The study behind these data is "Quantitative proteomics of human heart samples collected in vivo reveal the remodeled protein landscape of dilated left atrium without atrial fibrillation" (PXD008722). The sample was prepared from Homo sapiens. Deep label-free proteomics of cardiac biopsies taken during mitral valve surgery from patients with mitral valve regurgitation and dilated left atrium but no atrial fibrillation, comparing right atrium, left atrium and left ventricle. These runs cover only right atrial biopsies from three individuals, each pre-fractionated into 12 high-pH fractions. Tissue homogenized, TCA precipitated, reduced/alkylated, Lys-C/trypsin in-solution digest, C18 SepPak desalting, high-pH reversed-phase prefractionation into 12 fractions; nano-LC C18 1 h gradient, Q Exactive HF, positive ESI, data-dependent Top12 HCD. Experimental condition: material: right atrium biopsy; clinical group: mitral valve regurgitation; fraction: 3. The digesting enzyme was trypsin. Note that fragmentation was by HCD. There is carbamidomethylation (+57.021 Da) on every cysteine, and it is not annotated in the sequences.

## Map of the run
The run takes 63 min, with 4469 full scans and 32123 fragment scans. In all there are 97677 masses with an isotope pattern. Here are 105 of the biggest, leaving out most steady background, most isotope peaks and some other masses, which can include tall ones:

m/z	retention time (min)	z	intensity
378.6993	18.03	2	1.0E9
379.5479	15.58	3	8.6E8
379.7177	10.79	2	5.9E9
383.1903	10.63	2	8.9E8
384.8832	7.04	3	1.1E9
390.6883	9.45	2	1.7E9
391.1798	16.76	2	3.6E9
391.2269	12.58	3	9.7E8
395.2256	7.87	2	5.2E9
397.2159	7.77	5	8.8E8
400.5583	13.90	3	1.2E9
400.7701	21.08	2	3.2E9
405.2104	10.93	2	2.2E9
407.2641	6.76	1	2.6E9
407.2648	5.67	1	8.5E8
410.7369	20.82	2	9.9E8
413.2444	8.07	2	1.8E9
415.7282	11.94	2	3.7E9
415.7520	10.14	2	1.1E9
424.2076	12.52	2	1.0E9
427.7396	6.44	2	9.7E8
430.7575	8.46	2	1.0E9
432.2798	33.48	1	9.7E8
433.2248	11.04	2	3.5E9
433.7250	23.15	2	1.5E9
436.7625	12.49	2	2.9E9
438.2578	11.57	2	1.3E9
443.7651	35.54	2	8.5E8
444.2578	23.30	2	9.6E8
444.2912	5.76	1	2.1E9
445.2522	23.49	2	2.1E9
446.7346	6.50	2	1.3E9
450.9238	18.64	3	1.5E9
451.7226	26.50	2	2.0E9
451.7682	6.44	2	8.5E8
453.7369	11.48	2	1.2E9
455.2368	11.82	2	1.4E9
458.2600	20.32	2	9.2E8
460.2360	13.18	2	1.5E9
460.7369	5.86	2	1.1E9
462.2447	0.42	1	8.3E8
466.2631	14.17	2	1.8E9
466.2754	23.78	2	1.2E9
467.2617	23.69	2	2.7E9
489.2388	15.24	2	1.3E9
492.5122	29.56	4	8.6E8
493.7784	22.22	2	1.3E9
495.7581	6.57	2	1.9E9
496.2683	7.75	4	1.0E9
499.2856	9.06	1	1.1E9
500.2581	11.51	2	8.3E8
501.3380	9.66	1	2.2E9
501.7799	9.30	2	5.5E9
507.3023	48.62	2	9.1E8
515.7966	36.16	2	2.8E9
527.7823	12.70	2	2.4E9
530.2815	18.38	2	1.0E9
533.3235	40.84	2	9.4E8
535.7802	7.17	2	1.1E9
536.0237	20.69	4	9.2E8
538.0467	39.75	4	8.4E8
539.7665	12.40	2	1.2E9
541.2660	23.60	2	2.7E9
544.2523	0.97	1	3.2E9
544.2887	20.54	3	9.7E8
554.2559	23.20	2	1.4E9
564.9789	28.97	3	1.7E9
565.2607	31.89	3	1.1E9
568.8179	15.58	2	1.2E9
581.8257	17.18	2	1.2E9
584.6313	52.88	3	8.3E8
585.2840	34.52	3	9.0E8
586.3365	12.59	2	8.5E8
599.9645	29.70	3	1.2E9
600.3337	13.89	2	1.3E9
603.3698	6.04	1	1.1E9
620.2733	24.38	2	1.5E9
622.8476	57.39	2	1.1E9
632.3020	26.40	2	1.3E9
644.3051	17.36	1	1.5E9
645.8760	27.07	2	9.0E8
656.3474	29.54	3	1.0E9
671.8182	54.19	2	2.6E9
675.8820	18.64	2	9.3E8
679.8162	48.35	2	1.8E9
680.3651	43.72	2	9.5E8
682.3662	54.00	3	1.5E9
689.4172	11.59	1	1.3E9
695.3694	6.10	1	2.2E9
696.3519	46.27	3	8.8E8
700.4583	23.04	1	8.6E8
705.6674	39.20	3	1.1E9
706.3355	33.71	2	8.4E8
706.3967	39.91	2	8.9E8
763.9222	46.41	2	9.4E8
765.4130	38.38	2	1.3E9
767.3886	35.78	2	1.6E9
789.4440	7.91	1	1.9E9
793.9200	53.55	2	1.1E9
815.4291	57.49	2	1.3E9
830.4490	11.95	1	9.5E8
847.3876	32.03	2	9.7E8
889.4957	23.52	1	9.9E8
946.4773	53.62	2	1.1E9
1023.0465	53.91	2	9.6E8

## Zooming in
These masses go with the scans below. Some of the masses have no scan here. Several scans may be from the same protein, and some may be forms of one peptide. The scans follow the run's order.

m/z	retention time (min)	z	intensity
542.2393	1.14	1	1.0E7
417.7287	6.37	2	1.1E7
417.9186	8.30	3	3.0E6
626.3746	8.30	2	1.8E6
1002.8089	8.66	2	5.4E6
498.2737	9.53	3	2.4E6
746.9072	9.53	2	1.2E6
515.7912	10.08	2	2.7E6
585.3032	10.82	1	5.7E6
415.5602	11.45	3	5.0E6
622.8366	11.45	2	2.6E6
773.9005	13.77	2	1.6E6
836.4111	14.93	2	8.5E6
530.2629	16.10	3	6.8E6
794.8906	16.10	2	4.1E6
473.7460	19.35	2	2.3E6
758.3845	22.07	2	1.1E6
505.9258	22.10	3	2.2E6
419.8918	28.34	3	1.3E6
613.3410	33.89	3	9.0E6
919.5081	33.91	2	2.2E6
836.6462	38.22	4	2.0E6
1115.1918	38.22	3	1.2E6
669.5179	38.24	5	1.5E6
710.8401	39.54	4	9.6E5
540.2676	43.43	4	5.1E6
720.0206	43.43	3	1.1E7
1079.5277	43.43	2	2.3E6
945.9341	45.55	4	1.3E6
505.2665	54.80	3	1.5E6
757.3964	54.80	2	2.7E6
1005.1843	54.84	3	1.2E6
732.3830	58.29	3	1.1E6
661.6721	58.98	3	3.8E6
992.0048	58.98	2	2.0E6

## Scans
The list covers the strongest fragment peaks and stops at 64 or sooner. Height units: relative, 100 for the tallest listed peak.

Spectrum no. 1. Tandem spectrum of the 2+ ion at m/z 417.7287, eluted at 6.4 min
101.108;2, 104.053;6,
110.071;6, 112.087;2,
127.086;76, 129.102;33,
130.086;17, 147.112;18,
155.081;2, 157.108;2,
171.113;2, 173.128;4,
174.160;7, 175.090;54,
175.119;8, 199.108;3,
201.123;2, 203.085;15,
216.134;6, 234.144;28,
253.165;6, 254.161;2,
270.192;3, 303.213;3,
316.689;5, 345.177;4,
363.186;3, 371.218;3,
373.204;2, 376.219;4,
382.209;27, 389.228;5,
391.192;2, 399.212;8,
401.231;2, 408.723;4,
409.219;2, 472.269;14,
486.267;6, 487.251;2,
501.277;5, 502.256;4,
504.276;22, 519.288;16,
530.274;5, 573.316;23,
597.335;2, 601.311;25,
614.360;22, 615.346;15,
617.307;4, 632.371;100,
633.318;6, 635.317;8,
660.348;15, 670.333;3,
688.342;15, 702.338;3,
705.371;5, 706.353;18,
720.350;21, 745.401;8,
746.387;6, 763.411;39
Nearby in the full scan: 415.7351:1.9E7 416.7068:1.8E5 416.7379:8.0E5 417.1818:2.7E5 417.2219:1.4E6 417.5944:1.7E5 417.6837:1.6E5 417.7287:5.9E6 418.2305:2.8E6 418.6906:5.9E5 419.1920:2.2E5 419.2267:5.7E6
Assignment: AMLRESK
Estimated probability: 99%
Source protein: LYR motif-containing protein 4 (LYRM4, Q9HD34)
Fragment matches: {"immonium K": 101.108, "immonium M": 104.053, "immonium R-NH3": 112.087, "y1-H2O": 129.102, "y1-NH3": 130.086, "y1": 147.112, "a2": 175.090, "b2": 203.085, "y2-H2O": 216.134, "y2": 234.144, "internal-LR": 270.192, "y5++": 316.689, "y3-H2O": 345.177, "y3": 363.186, "y6-H2O++": 373.204, "y6++": 382.209, "internal-MLR": 401.231, "precursor-H2O++": 408.723, "precursor-NH3++": 409.219, "b4": 472.269, "internal-LRES": 486.267, "y4-H2O": 501.277, "y4-NH3": 502.256, "y4": 519.288, "internal-MLRE": 530.274, "a5": 573.316, "b5": 601.311, "y5-H2O": 614.360, "y5-NH3": 615.346, "y5": 632.371, "a6": 660.348, "b6-H2O": 670.333, "b6": 688.342, "y6-H2O": 745.401, "y6-NH3": 746.387, "y6": 763.411}

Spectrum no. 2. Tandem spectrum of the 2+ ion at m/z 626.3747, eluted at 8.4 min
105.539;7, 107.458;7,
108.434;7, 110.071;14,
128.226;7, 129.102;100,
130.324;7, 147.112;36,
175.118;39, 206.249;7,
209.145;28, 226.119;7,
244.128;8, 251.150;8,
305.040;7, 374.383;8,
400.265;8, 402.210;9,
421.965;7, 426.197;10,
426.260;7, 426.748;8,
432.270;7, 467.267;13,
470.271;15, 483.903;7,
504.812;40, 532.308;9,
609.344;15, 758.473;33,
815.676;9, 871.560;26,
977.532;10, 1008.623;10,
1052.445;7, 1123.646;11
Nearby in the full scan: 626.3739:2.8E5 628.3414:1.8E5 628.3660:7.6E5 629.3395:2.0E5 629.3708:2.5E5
Assignment: KDHLLLEQKK
Estimated probability: 99%
Source protein: Hamartin (TSC1, Q92574)
Fragment matches: {"immonium H": 110.071, "y1-H2O": 129.102, "y1": 147.112, "b2-H2O": 226.119, "b2": 244.128, "y8++": 504.812, "y4": 532.308, "y6": 758.473, "y7": 871.560, "b8": 977.532, "y8": 1008.623, "y9": 1123.646}

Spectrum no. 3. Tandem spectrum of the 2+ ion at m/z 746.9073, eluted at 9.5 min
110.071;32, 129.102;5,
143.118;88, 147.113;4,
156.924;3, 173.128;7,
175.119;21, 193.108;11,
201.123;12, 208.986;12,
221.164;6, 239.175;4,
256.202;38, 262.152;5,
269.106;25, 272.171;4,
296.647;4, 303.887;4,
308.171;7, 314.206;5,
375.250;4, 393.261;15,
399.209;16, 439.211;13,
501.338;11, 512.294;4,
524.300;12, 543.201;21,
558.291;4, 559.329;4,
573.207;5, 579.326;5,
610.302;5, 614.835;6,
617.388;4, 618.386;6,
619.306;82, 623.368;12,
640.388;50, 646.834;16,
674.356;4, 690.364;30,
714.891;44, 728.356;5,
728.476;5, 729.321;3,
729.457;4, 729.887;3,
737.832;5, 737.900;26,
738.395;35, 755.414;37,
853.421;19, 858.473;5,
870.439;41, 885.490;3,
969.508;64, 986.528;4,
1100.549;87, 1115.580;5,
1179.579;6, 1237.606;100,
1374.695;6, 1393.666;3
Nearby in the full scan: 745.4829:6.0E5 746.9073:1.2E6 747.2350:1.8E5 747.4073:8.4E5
Assignment: LK[+14.0157]HMVDDKIHSR
Estimated probability: 90%
Source protein: DNA-directed RNA polymerase II subunit RPB2 (POLR2B, P30876)
Fragment matches: {"immonium H": 110.071, "y1": 175.119, "b2-NH3": 239.175, "b2": 256.202, "y2": 262.152, "internal-HM": 269.106, "b3-H2O": 375.250, "b3": 393.261, "y3": 399.209, "y4": 512.294, "b4": 524.300, "y10-H2O++": 610.302, "y10++": 619.306, "b5": 623.368, "y5": 640.388, "y11++": 690.364, "precursor-H2O++": 737.900, "b6": 738.395, "y6": 755.414, "b7": 853.421, "y7": 870.439, "y8": 969.508, "y9": 1100.549, "y10": 1237.606}

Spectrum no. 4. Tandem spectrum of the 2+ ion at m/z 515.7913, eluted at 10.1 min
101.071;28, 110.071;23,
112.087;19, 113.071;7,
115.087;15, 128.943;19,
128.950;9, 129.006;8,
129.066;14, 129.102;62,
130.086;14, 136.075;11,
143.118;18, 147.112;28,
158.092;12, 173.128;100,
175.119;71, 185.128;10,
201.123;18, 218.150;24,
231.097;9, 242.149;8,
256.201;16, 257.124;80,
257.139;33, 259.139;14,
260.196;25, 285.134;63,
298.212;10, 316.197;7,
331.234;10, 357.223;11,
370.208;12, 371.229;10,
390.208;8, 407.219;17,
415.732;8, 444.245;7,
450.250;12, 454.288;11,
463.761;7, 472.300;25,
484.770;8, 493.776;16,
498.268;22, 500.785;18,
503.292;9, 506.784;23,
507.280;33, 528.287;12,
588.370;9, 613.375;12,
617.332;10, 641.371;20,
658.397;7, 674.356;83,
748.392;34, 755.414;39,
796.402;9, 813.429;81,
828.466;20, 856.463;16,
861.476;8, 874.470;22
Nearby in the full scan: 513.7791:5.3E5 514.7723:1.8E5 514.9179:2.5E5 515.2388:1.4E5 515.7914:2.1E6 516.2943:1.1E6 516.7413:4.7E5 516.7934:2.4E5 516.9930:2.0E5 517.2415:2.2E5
Assignment: SIRGNLNTR
Estimated probability: 99%
Source protein: Porphobilinogen deaminase (HMBS, P08397)
Fragment matches: {"immonium R-NH3": 112.087, "y1-NH3": 158.092, "a2": 173.128, "y1": 175.119, "b2": 201.123, "y2-NH3": 259.139, "b3": 357.223, "y3": 390.208, "y7-NH3++": 407.219, "y7++": 415.732, "y8-NH3++": 463.761, "y4": 503.292, "precursor-H2O++": 506.784, "precursor-NH3++": 507.280, "b5": 528.287, "a6": 613.375, "y5": 617.332, "b6": 641.371, "y6": 674.356, "b7": 755.414, "y7-NH3": 813.429, "a8": 828.466, "b8": 856.463}

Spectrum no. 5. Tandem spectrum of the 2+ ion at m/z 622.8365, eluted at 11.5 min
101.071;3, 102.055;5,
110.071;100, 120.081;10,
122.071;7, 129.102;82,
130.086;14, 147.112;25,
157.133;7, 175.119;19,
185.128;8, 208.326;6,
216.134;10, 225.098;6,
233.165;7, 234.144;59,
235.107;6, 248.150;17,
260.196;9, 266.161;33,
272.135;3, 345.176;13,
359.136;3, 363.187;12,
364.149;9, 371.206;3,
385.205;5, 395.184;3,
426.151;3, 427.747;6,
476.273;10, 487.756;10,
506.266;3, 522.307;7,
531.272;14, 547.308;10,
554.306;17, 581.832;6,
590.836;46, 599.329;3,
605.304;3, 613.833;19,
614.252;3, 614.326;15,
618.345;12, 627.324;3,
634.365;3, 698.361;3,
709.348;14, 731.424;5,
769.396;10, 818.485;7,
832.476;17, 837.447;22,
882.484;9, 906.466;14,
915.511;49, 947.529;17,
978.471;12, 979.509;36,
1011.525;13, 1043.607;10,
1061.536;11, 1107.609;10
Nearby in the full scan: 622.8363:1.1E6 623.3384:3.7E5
Assignment: HKM[+15.9949]TIAALESK
Estimated probability: 99%
Source protein: Myosin-14 (MYH14, Q7Z406)
Fragment matches: {"immonium E": 102.055, "immonium H": 110.071, "y1-H2O": 129.102, "y1-NH3": 130.086, "y1": 147.112, "internal-IA-CO": 157.133, "internal-IA": 185.128, "y2-H2O": 216.134, "y2": 234.144, "b2-H2O": 248.150, "b2": 266.161, "y3-H2O": 345.176, "y3": 363.187, "b7++": 385.205, "b3-H2O": 395.184, "y4": 476.273, "b9++": 506.266, "y10-CH4SO++": 522.307, "y5": 547.308, "y10++": 554.306, "precursor-CH4SO++": 590.836, "a5": 599.329, "precursor-H2O++": 613.833, "precursor-NH3++": 614.326, "y6": 618.345, "b5": 627.324, "b6-CH4SO": 634.365, "b6": 698.361, "y7": 731.424, "b7": 769.396, "b8-CH4SO": 818.485, "y8": 832.476, "b8": 882.484, "y9-CH4SO": 915.511, "b9-CH4SO": 947.529, "y9": 979.509, "b9": 1011.525, "y10-CH4SO": 1043.607, "y10": 1107.609}

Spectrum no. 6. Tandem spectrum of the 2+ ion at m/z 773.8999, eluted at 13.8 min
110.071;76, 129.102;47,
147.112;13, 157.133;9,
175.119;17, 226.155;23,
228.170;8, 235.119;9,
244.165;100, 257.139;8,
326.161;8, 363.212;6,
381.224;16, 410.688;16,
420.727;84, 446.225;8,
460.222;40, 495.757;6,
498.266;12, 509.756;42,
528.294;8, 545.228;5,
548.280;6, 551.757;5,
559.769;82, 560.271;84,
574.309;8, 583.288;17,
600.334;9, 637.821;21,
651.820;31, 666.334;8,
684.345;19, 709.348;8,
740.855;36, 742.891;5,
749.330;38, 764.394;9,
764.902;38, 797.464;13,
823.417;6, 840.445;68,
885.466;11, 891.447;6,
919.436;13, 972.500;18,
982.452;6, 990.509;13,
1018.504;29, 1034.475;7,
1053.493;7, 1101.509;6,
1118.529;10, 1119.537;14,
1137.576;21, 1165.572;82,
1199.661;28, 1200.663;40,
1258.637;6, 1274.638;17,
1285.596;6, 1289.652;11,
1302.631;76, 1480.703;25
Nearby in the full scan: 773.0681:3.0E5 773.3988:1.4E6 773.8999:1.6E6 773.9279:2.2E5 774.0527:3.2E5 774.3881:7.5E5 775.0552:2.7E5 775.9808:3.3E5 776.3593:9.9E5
Assignment: RENPHDAVVFHPK isolated at M+1
Estimated probability: 99%
Source protein: Porphobilinogen deaminase (HMBS, P08397)
Fragment matches: {"immonium H": 110.071, "y1-H2O": 129.102, "y1": 147.112, "y2-H2O": 226.155, "internal-PH": 235.119, "y2": 244.165, "y3-H2O": 363.212, "y3": 381.224, "b7++": 410.688, "b8++": 460.222, "b9++": 509.756, "y4": 528.294, "b10++": 583.288, "b11++": 651.820, "b6": 749.330, "precursor-H2O++": 764.394, "precursor-H2O++ M+1": 764.902, "y7": 797.464, "a8": 891.447, "b8": 919.436, "a9": 990.509, "b9": 1018.504, "a10": 1137.576, "b10": 1165.572, "a11": 1274.638, "b11-NH3": 1285.596, "b11": 1302.631}

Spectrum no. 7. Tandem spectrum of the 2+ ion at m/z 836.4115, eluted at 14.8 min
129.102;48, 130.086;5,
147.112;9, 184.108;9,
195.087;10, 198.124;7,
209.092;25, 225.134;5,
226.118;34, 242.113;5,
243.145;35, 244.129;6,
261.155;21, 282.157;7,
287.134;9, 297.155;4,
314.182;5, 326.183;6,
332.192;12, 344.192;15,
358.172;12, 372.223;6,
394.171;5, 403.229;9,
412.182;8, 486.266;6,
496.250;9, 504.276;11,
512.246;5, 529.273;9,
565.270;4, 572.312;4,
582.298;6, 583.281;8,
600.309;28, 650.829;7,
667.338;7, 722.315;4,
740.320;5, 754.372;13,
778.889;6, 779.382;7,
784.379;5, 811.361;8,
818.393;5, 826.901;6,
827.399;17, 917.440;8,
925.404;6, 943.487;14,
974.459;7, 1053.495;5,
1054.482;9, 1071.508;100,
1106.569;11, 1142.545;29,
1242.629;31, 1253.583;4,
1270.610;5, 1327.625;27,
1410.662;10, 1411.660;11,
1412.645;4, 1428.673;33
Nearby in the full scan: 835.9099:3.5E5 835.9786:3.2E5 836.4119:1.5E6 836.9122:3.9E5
Assignment: TGQAPGYSYTAANKNK isolated at M+1
Estimated probability: 85%
Source protein: Cytochrome c (CYCS, P99999)
Fragment matches: {"y1-H2O": 129.102, "y1-NH3": 130.086, "y1": 147.112, "y2-H2O": 243.145, "y2-NH3": 244.129, "y2": 261.155, "b3": 287.134, "b4": 358.172, "y3-NH3": 372.223, "y4-NH3": 486.266, "b6": 512.246, "precursor-H2O++": 826.901, "precursor-NH3++": 827.399, "b9": 925.404, "y10-NH3": 1142.545, "b14": 1410.662, "b14 M+1": 1411.660}

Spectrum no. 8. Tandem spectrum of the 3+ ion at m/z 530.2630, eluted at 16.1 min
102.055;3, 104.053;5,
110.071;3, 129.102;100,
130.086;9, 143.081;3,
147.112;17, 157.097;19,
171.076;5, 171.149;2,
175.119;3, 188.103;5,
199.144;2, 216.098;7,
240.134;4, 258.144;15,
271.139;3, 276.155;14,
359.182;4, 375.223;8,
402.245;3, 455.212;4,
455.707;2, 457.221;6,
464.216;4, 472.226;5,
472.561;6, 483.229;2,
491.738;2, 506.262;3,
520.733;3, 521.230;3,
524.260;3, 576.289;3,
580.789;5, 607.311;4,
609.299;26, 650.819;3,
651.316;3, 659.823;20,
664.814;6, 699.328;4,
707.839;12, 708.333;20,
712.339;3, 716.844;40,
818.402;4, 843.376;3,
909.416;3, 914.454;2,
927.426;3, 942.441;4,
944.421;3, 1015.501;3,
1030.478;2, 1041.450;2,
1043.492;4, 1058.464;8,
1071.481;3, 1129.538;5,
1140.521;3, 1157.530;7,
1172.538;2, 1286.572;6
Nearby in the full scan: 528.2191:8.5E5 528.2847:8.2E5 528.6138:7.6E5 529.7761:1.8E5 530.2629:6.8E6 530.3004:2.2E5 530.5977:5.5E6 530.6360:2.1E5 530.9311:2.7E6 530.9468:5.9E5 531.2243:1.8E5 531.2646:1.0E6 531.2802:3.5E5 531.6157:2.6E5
Assignment: GVNTGGREPNTMVEK
Estimated probability: 99%
Source protein: Transport and Golgi organization protein 1 homolog (MIA3, Q5JRA6)
Fragment matches: {"immonium E": 102.055, "immonium M": 104.053, "a2": 129.102, "y1-NH3": 130.086, "y1": 147.112, "b2": 157.097, "internal-NT-CO": 188.103, "internal-NT": 216.098, "y2-H2O": 258.144, "b3": 271.139, "y2": 276.155, "y3": 375.223, "b10-NH3++": 483.229, "b10++": 491.738, "y4": 506.262, "precursor-H2O+++": 524.260, "y10++": 580.789, "y5": 607.311, "y11++": 609.299, "y12-H2O++": 650.819, "y12-NH3++": 651.316, "y12++": 659.823, "y13-H2O++": 707.839, "y13-NH3++": 708.333, "y13++": 716.844, "y7": 818.402}

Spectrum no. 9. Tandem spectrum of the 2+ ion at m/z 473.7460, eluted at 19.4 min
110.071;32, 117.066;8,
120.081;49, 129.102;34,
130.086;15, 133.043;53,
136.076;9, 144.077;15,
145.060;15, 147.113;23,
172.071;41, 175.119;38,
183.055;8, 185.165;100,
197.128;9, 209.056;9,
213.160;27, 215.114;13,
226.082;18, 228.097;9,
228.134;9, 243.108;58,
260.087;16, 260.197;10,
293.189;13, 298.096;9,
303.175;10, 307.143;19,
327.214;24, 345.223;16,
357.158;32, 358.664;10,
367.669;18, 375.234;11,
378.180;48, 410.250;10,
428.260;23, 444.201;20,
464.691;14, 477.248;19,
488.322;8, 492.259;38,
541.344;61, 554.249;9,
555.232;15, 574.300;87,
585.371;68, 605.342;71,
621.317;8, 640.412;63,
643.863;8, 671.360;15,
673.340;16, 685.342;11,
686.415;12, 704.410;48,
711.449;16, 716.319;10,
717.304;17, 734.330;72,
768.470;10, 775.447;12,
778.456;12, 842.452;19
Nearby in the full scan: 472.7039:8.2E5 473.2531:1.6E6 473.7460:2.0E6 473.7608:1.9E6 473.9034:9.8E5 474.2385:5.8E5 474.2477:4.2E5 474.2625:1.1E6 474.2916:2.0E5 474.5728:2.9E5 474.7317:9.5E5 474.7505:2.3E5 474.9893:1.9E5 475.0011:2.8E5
Assignment: LVCPVCAK
Estimated probability: 99%
Source protein: Ubiquitin carboxyl-terminal hydrolase 19 (USP19, O94966)
Fragment matches: {"y1-H2O": 129.102, "y1-NH3": 130.086, "immonium C(cam)": 133.043, "y1": 147.113, "a2": 185.165, "b2": 213.160, "internal-VCP": 357.158, "y6++": 367.669, "y3": 378.180, "y4": 477.248, "y5": 574.300, "y6-NH3": 717.304, "y6": 734.330}
Looks chimeric with: RLGM[+15.9949]FNIQHCK (3+, m/z 473.90): y2 307.143, b3 327.214, y3 444.201, b5 621.317, y5 685.342

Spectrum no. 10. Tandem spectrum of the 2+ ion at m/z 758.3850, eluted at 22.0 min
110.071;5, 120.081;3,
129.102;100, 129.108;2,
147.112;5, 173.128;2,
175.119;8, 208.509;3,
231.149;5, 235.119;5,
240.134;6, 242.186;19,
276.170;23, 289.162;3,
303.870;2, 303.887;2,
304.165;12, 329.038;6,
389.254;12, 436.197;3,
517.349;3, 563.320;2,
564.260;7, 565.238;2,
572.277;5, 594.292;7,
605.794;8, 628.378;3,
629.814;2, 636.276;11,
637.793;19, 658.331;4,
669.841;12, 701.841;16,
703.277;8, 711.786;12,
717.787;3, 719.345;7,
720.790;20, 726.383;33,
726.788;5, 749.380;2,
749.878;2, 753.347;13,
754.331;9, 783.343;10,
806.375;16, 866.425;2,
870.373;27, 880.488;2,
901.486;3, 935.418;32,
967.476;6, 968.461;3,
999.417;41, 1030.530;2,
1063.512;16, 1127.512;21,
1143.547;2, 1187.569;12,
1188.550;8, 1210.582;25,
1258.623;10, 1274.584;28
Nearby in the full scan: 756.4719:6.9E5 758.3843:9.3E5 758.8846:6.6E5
Assignment: IKFKESFAEM[+15.9949]NR
Estimated probability: 99%
Source protein: Cytochrome c oxidase subunit 4 isoform 1, mitochondrial (COX4I1, P13073)
Fragment matches: {"immonium F": 120.081, "y1": 175.119, "b2": 242.186, "y2": 289.162, "b3": 389.254, "y3": 436.197, "b4": 517.349, "y9++": 564.260, "y4": 565.238, "y5-CH4SO": 572.277, "b10-NH3++": 605.794, "b5-H2O": 628.378, "y5": 636.276, "y10++": 637.793, "y11-CH4SO++": 669.841, "y11++": 701.841, "y6-CH4SO": 719.345, "precursor-CH4SO++": 726.383, "precursor-H2O++": 749.380, "precursor-H2O++ M+1": 749.878, "y6": 783.343, "y7-CH4SO": 806.375, "y7": 870.373, "b7": 880.488, "y8-CH4SO": 935.418, "y8": 999.417, "y9-CH4SO": 1063.512, "y9": 1127.512, "b10-NH3": 1210.582, "y10": 1274.584}

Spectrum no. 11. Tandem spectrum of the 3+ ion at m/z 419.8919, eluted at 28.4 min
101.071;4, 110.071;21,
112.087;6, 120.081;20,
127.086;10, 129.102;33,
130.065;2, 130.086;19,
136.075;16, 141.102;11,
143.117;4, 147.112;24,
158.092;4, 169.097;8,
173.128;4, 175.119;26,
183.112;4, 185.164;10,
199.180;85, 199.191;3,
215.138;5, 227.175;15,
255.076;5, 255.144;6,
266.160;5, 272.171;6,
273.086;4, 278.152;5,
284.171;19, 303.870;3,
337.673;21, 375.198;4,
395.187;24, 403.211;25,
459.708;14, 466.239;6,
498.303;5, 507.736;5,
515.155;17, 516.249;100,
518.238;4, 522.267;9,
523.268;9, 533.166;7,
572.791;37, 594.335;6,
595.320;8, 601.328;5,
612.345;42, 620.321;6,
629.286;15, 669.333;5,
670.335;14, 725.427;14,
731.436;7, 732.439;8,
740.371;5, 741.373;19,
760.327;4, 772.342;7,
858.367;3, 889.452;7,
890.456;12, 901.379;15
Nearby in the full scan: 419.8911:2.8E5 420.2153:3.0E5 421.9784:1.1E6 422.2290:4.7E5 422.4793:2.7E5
Assignment: LIIEN[+0.9840]RDMPR
Estimated probability: 99%
Source protein: LYR motif-containing protein 4 (LYRM4, Q9HD34)
Fragment matches: {"immonium R-NH3": 112.087, "y1-NH3": 158.092, "y1": 175.119, "a2": 199.180, "b2": 227.175, "y2-NH3": 255.144, "y2": 272.171, "y5++": 337.673, "y6++": 395.187, "y3": 403.211, "y7++": 459.708, "y8-NH3++": 507.736, "y8++": 516.249, "y4": 518.238, "y9++": 572.791, "y6-NH3": 772.342, "y7-NH3": 901.379}

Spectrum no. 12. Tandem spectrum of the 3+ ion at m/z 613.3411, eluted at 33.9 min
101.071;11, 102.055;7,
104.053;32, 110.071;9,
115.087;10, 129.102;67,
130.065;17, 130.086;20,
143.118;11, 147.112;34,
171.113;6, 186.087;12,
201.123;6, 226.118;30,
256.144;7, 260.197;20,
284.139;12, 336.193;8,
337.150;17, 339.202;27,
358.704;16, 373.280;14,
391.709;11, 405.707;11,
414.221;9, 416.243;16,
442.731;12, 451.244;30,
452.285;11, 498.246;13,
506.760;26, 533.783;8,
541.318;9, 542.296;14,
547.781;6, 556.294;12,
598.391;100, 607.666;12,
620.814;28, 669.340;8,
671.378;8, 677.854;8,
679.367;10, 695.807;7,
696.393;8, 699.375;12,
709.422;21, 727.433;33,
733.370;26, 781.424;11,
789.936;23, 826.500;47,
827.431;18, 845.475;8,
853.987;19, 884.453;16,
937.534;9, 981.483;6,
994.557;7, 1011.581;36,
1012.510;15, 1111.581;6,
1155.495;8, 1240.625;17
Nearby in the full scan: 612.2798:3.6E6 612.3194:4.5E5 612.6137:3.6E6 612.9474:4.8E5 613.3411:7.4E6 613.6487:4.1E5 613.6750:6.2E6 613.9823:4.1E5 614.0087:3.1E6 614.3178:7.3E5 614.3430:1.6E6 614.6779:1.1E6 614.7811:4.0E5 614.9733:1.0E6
Assignment: MKRPWQGQVEPQLLK
Estimated probability: 99%
Source protein: Galactose-1-phosphate uridylyltransferase (GALT, P07902)
Fragment matches: {"immonium Q": 101.071, "immonium E": 102.055, "immonium M": 104.053, "y1-H2O": 129.102, "y1-NH3": 130.086, "y1": 147.112, "internal-QG": 186.087, "internal-PQ": 226.118, "internal-PW-CO": 256.144, "y2": 260.197, "internal-PW": 284.139, "internal-PQL": 339.202, "y3": 373.280, "b6-NH3++": 405.707, "b6++": 414.221, "b3": 416.243, "b7++": 442.731, "internal-PQLL": 452.285, "b8-NH3++": 498.246, "b8++": 506.760, "b9-NH3++": 547.781, "b9++": 556.294, "y5": 598.391, "precursor-NH3+++": 607.666, "b10++": 620.814, "b11++": 669.340, "a5": 671.378, "b5": 699.375, "y6-H2O": 709.422, "y6": 727.433, "b12++": 733.370, "y13-NH3++": 781.424, "y13++": 789.936, "y7": 826.500, "b6": 827.431, "y14-NH3++": 845.475, "y14++": 853.987, "b7": 884.453, "y8-NH3": 937.534, "y9-NH3": 994.557, "y9": 1011.581, "b8": 1012.510, "b9": 1111.581, "b10": 1240.625}

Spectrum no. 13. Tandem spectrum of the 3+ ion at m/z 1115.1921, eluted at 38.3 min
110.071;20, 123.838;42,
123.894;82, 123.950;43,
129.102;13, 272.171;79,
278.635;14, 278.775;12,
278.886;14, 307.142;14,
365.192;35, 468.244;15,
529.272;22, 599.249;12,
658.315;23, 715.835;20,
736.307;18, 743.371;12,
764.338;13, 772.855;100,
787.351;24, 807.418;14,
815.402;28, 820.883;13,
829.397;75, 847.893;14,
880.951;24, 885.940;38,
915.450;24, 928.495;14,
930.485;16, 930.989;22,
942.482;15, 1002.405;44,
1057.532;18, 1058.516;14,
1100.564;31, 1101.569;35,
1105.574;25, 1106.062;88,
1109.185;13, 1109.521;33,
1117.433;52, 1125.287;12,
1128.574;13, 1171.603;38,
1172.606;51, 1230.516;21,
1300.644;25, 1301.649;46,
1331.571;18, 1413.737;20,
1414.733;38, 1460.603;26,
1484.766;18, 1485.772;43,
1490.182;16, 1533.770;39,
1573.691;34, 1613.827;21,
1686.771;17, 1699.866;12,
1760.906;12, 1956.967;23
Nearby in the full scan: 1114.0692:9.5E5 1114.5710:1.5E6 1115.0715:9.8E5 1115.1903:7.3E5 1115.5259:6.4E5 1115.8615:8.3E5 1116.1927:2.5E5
Assignment: LNHPVTHVDQSSDNIIIETLN[+0.9840]HEHYECK
Estimated probability: 99%
Source protein: Amine oxidase [flavin-containing] A (MAOA, P21397)
Fragment matches: {"immonium H": 110.071, "y1-H2O": 129.102, "y2": 307.142, "b3": 365.192, "y4": 599.249, "b12++": 658.315, "b13++": 715.835, "y5": 736.307, "b14-NH3++": 764.338, "b14++": 772.855, "y12++": 787.351, "b15-NH3++": 820.883, "b15++": 829.397, "b16++": 885.940, "b17++": 942.482, "y7": 1002.405, "b19++": 1057.532, "precursor-H2O+++": 1109.185, "precursor-NH3+++": 1109.521, "y8": 1117.433, "y9": 1230.516, "y10": 1331.571, "y11": 1460.603, "y25++": 1490.182, "y12": 1573.691, "y13": 1686.771}

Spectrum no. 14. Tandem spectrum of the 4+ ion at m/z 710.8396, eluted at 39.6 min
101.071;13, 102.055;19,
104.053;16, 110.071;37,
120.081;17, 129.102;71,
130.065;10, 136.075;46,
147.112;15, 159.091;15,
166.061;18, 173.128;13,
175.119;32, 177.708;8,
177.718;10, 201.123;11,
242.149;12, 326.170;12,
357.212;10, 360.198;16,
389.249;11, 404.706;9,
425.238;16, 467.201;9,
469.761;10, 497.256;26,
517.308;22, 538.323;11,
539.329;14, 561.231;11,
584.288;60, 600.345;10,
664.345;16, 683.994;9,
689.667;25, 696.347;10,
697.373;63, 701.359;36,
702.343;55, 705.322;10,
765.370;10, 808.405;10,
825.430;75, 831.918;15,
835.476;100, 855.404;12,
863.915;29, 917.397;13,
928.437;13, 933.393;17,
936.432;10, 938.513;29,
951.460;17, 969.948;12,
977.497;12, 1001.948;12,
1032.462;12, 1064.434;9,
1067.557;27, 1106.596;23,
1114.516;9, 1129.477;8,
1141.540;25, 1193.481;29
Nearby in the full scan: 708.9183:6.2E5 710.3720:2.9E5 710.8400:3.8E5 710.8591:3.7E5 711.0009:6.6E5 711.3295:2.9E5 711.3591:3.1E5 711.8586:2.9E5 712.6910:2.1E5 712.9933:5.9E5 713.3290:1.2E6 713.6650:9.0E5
Assignment: KKETYDWYPNHHTYAELM[+15.9949]QTLR
Estimated probability: 90%
Source protein: Small ribosomal subunit protein mS33 (MRPS33, Q9Y291)
Fragment matches: {"immonium Q": 101.071, "immonium E": 102.055, "immonium M": 104.053, "immonium H": 110.071, "b2++": 129.102, "immonium Y": 136.075, "immonium W": 159.091, "y1": 175.119, "y3": 389.249, "y4": 517.308, "y5-CH4SO": 600.345, "y5": 664.345, "b6": 765.370, "y14-CH4SO++": 831.918, "y14-NH3++": 855.404, "y14++": 863.915, "y15-H2O++": 936.432, "b7": 951.460, "y8": 977.497, "b16++": 1032.462, "b8": 1114.516}

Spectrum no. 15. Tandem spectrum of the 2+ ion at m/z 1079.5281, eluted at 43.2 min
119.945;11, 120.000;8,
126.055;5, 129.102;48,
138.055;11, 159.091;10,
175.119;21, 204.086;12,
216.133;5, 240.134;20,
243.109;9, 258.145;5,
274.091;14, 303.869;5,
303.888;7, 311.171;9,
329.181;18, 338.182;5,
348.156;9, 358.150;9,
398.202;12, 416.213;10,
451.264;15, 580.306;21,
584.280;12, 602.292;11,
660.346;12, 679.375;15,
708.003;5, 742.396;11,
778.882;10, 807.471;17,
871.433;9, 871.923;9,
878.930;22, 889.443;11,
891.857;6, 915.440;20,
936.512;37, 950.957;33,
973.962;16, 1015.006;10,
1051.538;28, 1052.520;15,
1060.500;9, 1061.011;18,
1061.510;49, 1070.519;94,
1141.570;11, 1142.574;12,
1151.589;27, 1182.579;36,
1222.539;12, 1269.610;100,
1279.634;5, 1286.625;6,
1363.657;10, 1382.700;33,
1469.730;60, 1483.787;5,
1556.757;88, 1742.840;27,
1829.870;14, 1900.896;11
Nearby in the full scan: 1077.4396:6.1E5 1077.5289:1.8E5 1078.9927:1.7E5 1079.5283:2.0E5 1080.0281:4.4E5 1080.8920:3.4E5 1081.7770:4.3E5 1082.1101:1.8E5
Assignment: EKASWSSLSMDEKVELYR
Estimated probability: 99%
Source protein: Cytochrome c oxidase subunit 4 isoform 1, mitochondrial (COX4I1, P13073)
Fragment matches: {"immonium W": 159.091, "y1": 175.119, "b2-H2O": 240.134, "b2": 258.145, "b3-H2O": 311.171, "b3": 329.181, "y2": 338.182, "b4-H2O": 398.202, "b4": 416.213, "y3": 451.264, "y4": 580.306, "b5-H2O": 584.280, "b5": 602.292, "y5": 679.375, "y13++": 778.882, "y6": 807.471, "b8-H2O": 871.433, "y14++": 871.923, "b8": 889.443, "y15++": 915.440, "y7": 936.512, "y16++": 950.957, "y17++": 1015.006, "y8": 1051.538, "precursor-H2O++": 1070.519, "y9": 1182.579, "b11": 1222.539, "y10": 1269.610, "y11": 1382.700, "y12": 1469.730, "y13": 1556.757, "y14": 1742.840, "y15": 1829.870, "y16": 1900.896}

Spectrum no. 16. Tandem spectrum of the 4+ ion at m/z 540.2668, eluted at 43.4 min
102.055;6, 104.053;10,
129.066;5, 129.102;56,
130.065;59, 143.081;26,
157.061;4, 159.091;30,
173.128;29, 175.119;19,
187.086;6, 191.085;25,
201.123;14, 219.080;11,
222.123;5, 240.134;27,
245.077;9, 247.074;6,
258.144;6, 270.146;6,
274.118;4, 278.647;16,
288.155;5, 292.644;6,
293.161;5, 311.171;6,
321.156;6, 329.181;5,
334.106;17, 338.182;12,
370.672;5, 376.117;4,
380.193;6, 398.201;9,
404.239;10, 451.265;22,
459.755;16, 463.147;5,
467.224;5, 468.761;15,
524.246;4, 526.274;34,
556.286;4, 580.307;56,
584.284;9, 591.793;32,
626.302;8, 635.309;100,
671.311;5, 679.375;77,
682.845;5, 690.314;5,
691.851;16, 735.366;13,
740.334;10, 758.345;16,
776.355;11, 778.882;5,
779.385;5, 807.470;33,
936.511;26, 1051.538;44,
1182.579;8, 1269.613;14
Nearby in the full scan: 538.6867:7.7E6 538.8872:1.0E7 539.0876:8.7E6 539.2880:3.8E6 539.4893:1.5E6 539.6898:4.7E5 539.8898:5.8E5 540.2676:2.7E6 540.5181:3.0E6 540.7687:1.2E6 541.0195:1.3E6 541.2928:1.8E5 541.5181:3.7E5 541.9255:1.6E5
The same neutral mass as scan 15, in a different charge state and at about the same time. Recurring here: scan 15's y4, y5, y6, y7, y8, y9, y10 and y13++.
Assignment: EKASWSSLSMDEKVELYR
Estimated probability: 99%
Source protein: Cytochrome c oxidase subunit 4 isoform 1, mitochondrial (COX4I1, P13073)
Fragment matches: {"a1": 102.055, "immonium M": 104.053, "immonium W": 159.091, "internal-SL-CO": 173.128, "y1": 175.119, "internal-SM-CO": 191.085, "internal-SL": 201.123, "internal-SM": 219.080, "b2-H2O": 240.134, "internal-DE": 245.077, "internal-MD": 247.074, "b2": 258.144, "internal-SSL-H2O": 270.146, "internal-SW": 274.118, "internal-SSL": 288.155, "b5-H2O++": 292.644, "b3-H2O": 311.171, "y2-NH3": 321.156, "b3": 329.181, "internal-SMD": 334.106, "y2": 338.182, "internal-MDE": 376.117, "b4-H2O": 398.201, "y6++": 404.239, "y3": 451.265, "y7-H2O++": 459.755, "internal-SMDE": 463.147, "y7++": 468.761, "y8++": 526.274, "y4": 580.307, "b5-H2O": 584.284, "y9++": 591.793, "y10-H2O++": 626.302, "y10++": 635.309, "b6-H2O": 671.311, "y5": 679.375, "y11-H2O++": 682.845, "y11++": 691.851, "y12++": 735.366, "b13++": 740.334, "b7-H2O": 758.345, "b7": 776.355, "y13++": 778.882, "y13++ M+1": 779.385, "y6": 807.470, "y7": 936.511, "y8": 1051.538, "y9": 1182.579, "y10": 1269.613}

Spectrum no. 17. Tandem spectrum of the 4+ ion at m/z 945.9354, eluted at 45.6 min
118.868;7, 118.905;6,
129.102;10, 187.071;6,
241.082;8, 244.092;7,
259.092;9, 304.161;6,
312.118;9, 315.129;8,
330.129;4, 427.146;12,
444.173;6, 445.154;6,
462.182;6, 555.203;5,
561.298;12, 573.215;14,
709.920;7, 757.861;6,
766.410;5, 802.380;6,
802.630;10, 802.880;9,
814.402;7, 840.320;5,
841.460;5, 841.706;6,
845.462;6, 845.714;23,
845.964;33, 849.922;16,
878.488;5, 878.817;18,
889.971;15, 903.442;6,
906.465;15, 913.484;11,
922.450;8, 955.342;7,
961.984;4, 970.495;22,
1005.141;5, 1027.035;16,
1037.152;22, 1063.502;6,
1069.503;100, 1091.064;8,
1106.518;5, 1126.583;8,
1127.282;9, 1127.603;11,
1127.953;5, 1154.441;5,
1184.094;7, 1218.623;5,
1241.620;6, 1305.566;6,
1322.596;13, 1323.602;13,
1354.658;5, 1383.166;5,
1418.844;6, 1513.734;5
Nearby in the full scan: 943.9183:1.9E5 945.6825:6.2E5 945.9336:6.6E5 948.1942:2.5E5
Assignment: EEADQPPSCGPEDDAQLQLALSLSREEHDKEER isolated at M+2
Estimated probability: 99%
Source protein: Epsin-1 (EPN1, Q9Y6I3)
Fragment matches: {"internal-AD": 187.071, "b2-H2O": 241.082, "internal-DQ": 244.092, "b2": 259.092, "y2": 304.161, "b3-H2O": 312.118, "internal-ADQ": 315.129, "b3": 330.129, "b4-H2O": 427.146, "internal-EADQ": 444.173, "b4": 445.154, "b5-H2O": 555.203, "y4": 561.298, "b5": 573.215, "y12++": 757.861, "y13++": 814.402, "y14++": 849.922, "y23+++": 903.442, "y15++": 906.465, "y24+++": 922.450, "y16-NH3++": 961.984, "y16++": 970.495, "y17++": 1027.035, "y27+++": 1037.152, "y28+++": 1069.503, "y18++": 1091.064, "y19++": 1126.583, "y20++": 1184.094, "y21++": 1241.620, "y23++": 1354.658, "y24++": 1383.166}

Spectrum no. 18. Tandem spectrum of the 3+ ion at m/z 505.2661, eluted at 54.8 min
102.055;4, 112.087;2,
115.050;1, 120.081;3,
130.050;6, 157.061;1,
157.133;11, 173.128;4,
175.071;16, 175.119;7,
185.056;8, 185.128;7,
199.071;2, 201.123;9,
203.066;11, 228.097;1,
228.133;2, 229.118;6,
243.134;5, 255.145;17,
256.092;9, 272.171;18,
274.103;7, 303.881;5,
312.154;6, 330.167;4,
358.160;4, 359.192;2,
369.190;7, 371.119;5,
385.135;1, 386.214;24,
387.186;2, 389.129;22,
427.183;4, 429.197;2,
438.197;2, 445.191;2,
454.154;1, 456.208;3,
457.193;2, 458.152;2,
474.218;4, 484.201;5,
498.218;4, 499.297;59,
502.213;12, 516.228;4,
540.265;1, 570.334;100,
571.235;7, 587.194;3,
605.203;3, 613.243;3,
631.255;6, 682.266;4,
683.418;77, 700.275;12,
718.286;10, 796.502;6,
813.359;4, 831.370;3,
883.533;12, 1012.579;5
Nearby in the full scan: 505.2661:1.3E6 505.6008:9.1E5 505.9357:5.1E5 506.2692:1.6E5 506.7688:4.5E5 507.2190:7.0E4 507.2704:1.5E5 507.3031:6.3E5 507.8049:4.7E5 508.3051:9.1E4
Assignment: DSADIESILALNPR
Estimated probability: 99%
Source protein: Dihydropyrimidine dehydrogenase [NADP(+)] (DPYD, Q12882)
Fragment matches: {"immonium E": 102.055, "immonium R-NH3": 112.087, "internal-LA-CO": 157.133, "internal-SI-CO": 173.128, "a2": 175.071, "y1": 175.119, "b2-H2O": 185.056, "internal-LA": 185.128, "internal-SI": 201.123, "b2": 203.066, "internal-LN": 228.133, "internal-DI": 229.118, "internal-IE": 243.134, "y2-NH3": 255.145, "b3-H2O": 256.092, "y2": 272.171, "b3": 274.103, "internal-IES-H2O": 312.154, "internal-IES": 330.167, "internal-DIE": 358.160, "y3-NH3": 369.190, "b4-H2O": 371.119, "y3": 386.214, "internal-SADI": 387.186, "b4": 389.129, "internal-ADIE": 429.197, "internal-DIES": 445.191, "a5": 474.218, "b5-H2O": 484.201, "y4": 499.297, "b5": 502.213, "y5": 570.334, "b6-H2O": 613.243, "b6": 631.255, "y6": 683.418, "b7-H2O": 700.275, "b7": 718.286, "y7": 796.502, "b8-H2O": 813.359, "b8": 831.370, "y8": 883.533, "y9": 1012.579}

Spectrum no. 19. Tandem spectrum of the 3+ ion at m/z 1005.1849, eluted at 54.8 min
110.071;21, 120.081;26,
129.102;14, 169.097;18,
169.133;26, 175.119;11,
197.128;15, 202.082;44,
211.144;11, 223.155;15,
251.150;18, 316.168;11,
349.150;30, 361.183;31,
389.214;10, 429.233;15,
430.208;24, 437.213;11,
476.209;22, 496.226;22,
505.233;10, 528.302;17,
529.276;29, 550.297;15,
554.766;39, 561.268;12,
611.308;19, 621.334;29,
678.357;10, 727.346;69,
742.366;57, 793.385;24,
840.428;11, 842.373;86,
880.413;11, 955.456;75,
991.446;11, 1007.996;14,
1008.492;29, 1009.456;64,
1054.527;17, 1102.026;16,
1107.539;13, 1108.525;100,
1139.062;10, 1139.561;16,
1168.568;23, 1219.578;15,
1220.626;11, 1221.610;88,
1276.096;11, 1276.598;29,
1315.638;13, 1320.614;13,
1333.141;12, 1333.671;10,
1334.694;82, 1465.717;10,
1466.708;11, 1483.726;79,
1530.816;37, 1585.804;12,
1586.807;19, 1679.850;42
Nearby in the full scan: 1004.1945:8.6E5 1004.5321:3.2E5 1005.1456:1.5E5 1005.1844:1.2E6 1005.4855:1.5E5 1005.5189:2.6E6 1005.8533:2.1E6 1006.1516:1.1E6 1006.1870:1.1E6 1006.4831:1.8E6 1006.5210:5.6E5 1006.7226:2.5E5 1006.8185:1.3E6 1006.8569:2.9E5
Assignment: none found

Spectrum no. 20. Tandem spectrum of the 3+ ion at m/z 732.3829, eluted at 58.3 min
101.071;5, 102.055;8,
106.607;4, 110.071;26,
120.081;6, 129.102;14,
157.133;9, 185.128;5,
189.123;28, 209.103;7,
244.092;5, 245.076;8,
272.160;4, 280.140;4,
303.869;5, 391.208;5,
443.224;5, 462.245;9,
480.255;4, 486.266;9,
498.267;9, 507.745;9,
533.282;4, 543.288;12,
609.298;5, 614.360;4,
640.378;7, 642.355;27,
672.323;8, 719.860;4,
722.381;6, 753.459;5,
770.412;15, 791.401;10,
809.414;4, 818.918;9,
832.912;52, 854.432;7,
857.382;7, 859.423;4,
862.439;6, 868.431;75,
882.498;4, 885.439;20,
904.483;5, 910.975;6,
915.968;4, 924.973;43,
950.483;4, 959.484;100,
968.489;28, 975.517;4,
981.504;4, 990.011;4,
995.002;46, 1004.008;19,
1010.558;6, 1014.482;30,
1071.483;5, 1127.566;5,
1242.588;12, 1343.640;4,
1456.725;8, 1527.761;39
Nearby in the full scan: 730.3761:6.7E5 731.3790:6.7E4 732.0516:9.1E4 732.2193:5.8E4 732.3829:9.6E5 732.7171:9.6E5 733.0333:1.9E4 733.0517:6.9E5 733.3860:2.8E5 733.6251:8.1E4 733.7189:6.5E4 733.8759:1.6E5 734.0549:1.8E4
Assignment: RSLEGVQDELDTLAHALSAIG
Estimated probability: 99%
Source protein: Tyrosine 3-monooxygenase (TH, P07101)
Fragment matches: {"immonium Q": 101.071, "immonium E": 102.055, "immonium H": 110.071, "internal-LA-CO": 157.133, "internal-LA": 185.128, "y2": 189.123, "internal-AH": 209.103, "internal-QD": 244.092, "internal-DE": 245.076, "internal-ALS": 272.160, "internal-AHA": 280.140, "b8++": 443.224, "b4": 486.266, "b9++": 507.745, "b5": 543.288, "a6": 614.360, "b6": 642.355, "b12++": 672.323, "b13-H2O++": 719.860, "b7": 770.412, "b15++": 832.912, "b16-H2O++": 859.423, "b16++": 868.431, "b8": 885.439, "b17-H2O++": 915.968, "b17++": 924.973, "b18-H2O++": 959.484, "b18++": 968.489, "b19-H2O++": 995.002, "b19++": 1004.008, "b9": 1014.482, "b10": 1127.566, "b11": 1242.588, "b12": 1343.640, "b13": 1456.725, "b14": 1527.761}

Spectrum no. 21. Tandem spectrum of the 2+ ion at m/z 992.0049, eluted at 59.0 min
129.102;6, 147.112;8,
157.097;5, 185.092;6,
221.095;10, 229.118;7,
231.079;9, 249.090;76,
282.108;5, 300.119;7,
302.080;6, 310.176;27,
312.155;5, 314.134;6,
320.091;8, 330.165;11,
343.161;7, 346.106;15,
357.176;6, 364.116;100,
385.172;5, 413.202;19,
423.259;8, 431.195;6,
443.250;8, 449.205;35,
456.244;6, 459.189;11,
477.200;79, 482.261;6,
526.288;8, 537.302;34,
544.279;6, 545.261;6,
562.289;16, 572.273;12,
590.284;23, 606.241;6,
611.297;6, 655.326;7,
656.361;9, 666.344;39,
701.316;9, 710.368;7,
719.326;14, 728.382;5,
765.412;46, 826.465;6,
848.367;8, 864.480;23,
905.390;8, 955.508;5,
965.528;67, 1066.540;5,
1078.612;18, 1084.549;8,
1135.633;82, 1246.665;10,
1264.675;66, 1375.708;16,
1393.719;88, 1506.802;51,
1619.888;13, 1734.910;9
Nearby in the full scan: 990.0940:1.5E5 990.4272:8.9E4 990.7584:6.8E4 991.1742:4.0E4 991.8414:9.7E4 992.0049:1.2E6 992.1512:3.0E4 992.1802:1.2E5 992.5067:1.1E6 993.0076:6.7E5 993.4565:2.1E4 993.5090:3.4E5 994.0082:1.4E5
Assignment: M[+15.9949]TDLLEEGITVVENIYK
Estimated probability: 99%
Source protein: Syntaxin-binding protein 3 (STXBP3, O00186)
Fragment matches: {"y1-H2O": 129.102, "y1": 147.112, "b2-CH4SO": 185.092, "a2": 221.095, "internal-DL": 229.118, "b2-H2O": 231.079, "b2": 249.090, "b3-CH4SO": 300.119, "y2": 310.176, "internal-TDL-H2O": 312.155, "internal-TDL": 330.165, "internal-VEN": 343.161, "b3-H2O": 346.106, "internal-ENI": 357.176, "b3": 364.116, "b4-CH4SO": 413.202, "y3": 423.259, "internal-TDLL": 443.250, "a4": 449.205, "internal-VENI": 456.244, "b4-H2O": 459.189, "b4": 477.200, "b5-CH4SO": 526.288, "y4": 537.302, "a5": 562.289, "b5-H2O": 572.273, "b5": 590.284, "b6-CH4SO": 655.326, "y5": 666.344, "b6-H2O": 701.316, "b6": 719.326, "y6": 765.412, "b7": 848.367, "y7": 864.480, "b8": 905.390, "y8": 965.528, "y9": 1078.612, "y10": 1135.633, "y11-H2O": 1246.665, "y11": 1264.675, "y12-H2O": 1375.708, "y12": 1393.719, "y13": 1506.802, "y14": 1619.888, "y15": 1734.910}

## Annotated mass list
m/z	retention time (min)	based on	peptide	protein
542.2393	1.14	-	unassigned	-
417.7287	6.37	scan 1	AMLRESK	LYRM4
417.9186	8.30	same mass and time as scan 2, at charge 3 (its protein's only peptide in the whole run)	KDHLLLEQKK	TSC1 (rests on one peptide)
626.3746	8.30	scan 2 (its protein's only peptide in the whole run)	KDHLLLEQKK	TSC1 (rests on one peptide)
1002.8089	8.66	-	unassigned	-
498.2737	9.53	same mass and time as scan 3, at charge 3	LK[+14.0157]HMVDDKIHSR	POLR2B
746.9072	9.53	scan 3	LK[+14.0157]HMVDDKIHSR	POLR2B
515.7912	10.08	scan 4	SIRGNLNTR	HMBS
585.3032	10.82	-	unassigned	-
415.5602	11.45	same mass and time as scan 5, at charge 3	HKM[+15.9949]TIAALESK	MYH14
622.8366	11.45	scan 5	HKM[+15.9949]TIAALESK	MYH14
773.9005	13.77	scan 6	RENPHDAVVFHPK isolated at M+1	HMBS
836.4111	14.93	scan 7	TGQAPGYSYTAANKNK isolated at M+1	CYCS
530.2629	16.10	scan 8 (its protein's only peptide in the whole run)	GVNTGGREPNTMVEK	MIA3 (rests on one peptide)
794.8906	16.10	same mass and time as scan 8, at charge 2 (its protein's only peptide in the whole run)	GVNTGGREPNTMVEK	MIA3 (rests on one peptide)
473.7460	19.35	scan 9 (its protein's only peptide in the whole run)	LVCPVCAK	USP19 (rests on one peptide)
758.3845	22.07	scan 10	IKFKESFAEM[+15.9949]NR	COX4I1
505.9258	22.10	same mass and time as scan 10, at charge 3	IKFKESFAEM[+15.9949]NR	COX4I1
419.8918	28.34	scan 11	LIIEN[+0.9840]RDMPR	LYRM4
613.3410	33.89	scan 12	MKRPWQGQVEPQLLK	GALT
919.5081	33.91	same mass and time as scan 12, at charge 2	MKRPWQGQVEPQLLK	GALT
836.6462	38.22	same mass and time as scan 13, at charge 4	LNHPVTHVDQSSDNIIIETLN[+0.9840]HEHYECK	MAOA
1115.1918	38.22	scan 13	LNHPVTHVDQSSDNIIIETLN[+0.9840]HEHYECK	MAOA
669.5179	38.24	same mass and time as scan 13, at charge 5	LNHPVTHVDQSSDNIIIETLN[+0.9840]HEHYECK	MAOA
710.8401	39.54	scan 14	KKETYDWYPNHHTYAELM[+15.9949]QTLR	MRPS33
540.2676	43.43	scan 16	EKASWSSLSMDEKVELYR	COX4I1
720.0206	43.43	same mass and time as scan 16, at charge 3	EKASWSSLSMDEKVELYR	COX4I1
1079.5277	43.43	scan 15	EKASWSSLSMDEKVELYR	COX4I1
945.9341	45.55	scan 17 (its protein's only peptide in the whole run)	EEADQPPSCGPEDDAQLQLALSLSREEHDKEER isolated at M+2	EPN1 (rests on one peptide)
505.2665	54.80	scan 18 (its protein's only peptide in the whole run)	DSADIESILALNPR	DPYD (rests on one peptide)
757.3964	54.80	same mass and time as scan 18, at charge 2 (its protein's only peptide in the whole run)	DSADIESILALNPR	DPYD (rests on one peptide)
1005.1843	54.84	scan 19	unassigned	-
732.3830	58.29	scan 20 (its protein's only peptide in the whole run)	RSLEGVQDELDTLAHALSAIG	TH (rests on one peptide)
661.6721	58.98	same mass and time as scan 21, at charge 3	M[+15.9949]TDLLEEGITVVENIYK	STXBP3
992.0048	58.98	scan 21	M[+15.9949]TDLLEEGITVVENIYK	STXBP3

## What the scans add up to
- Scans 1 and 11: 2 peptides of LYR motif-containing protein 4 (LYRM4, Q9HD34). These scans cover residues 15-21 and 81-90 of its 91 residues.
- Scans 4 and 6: 2 peptides of Porphobilinogen deaminase (HMBS, P08397). These scans cover residues 116-128 and 165-173 of its 361 residues.
- Scans 10, 15 and 16: 2 peptides of Cytochrome c oxidase subunit 4 isoform 1, mitochondrial (COX4I1, P13073). These scans cover residues 66-95 of its 169 residues.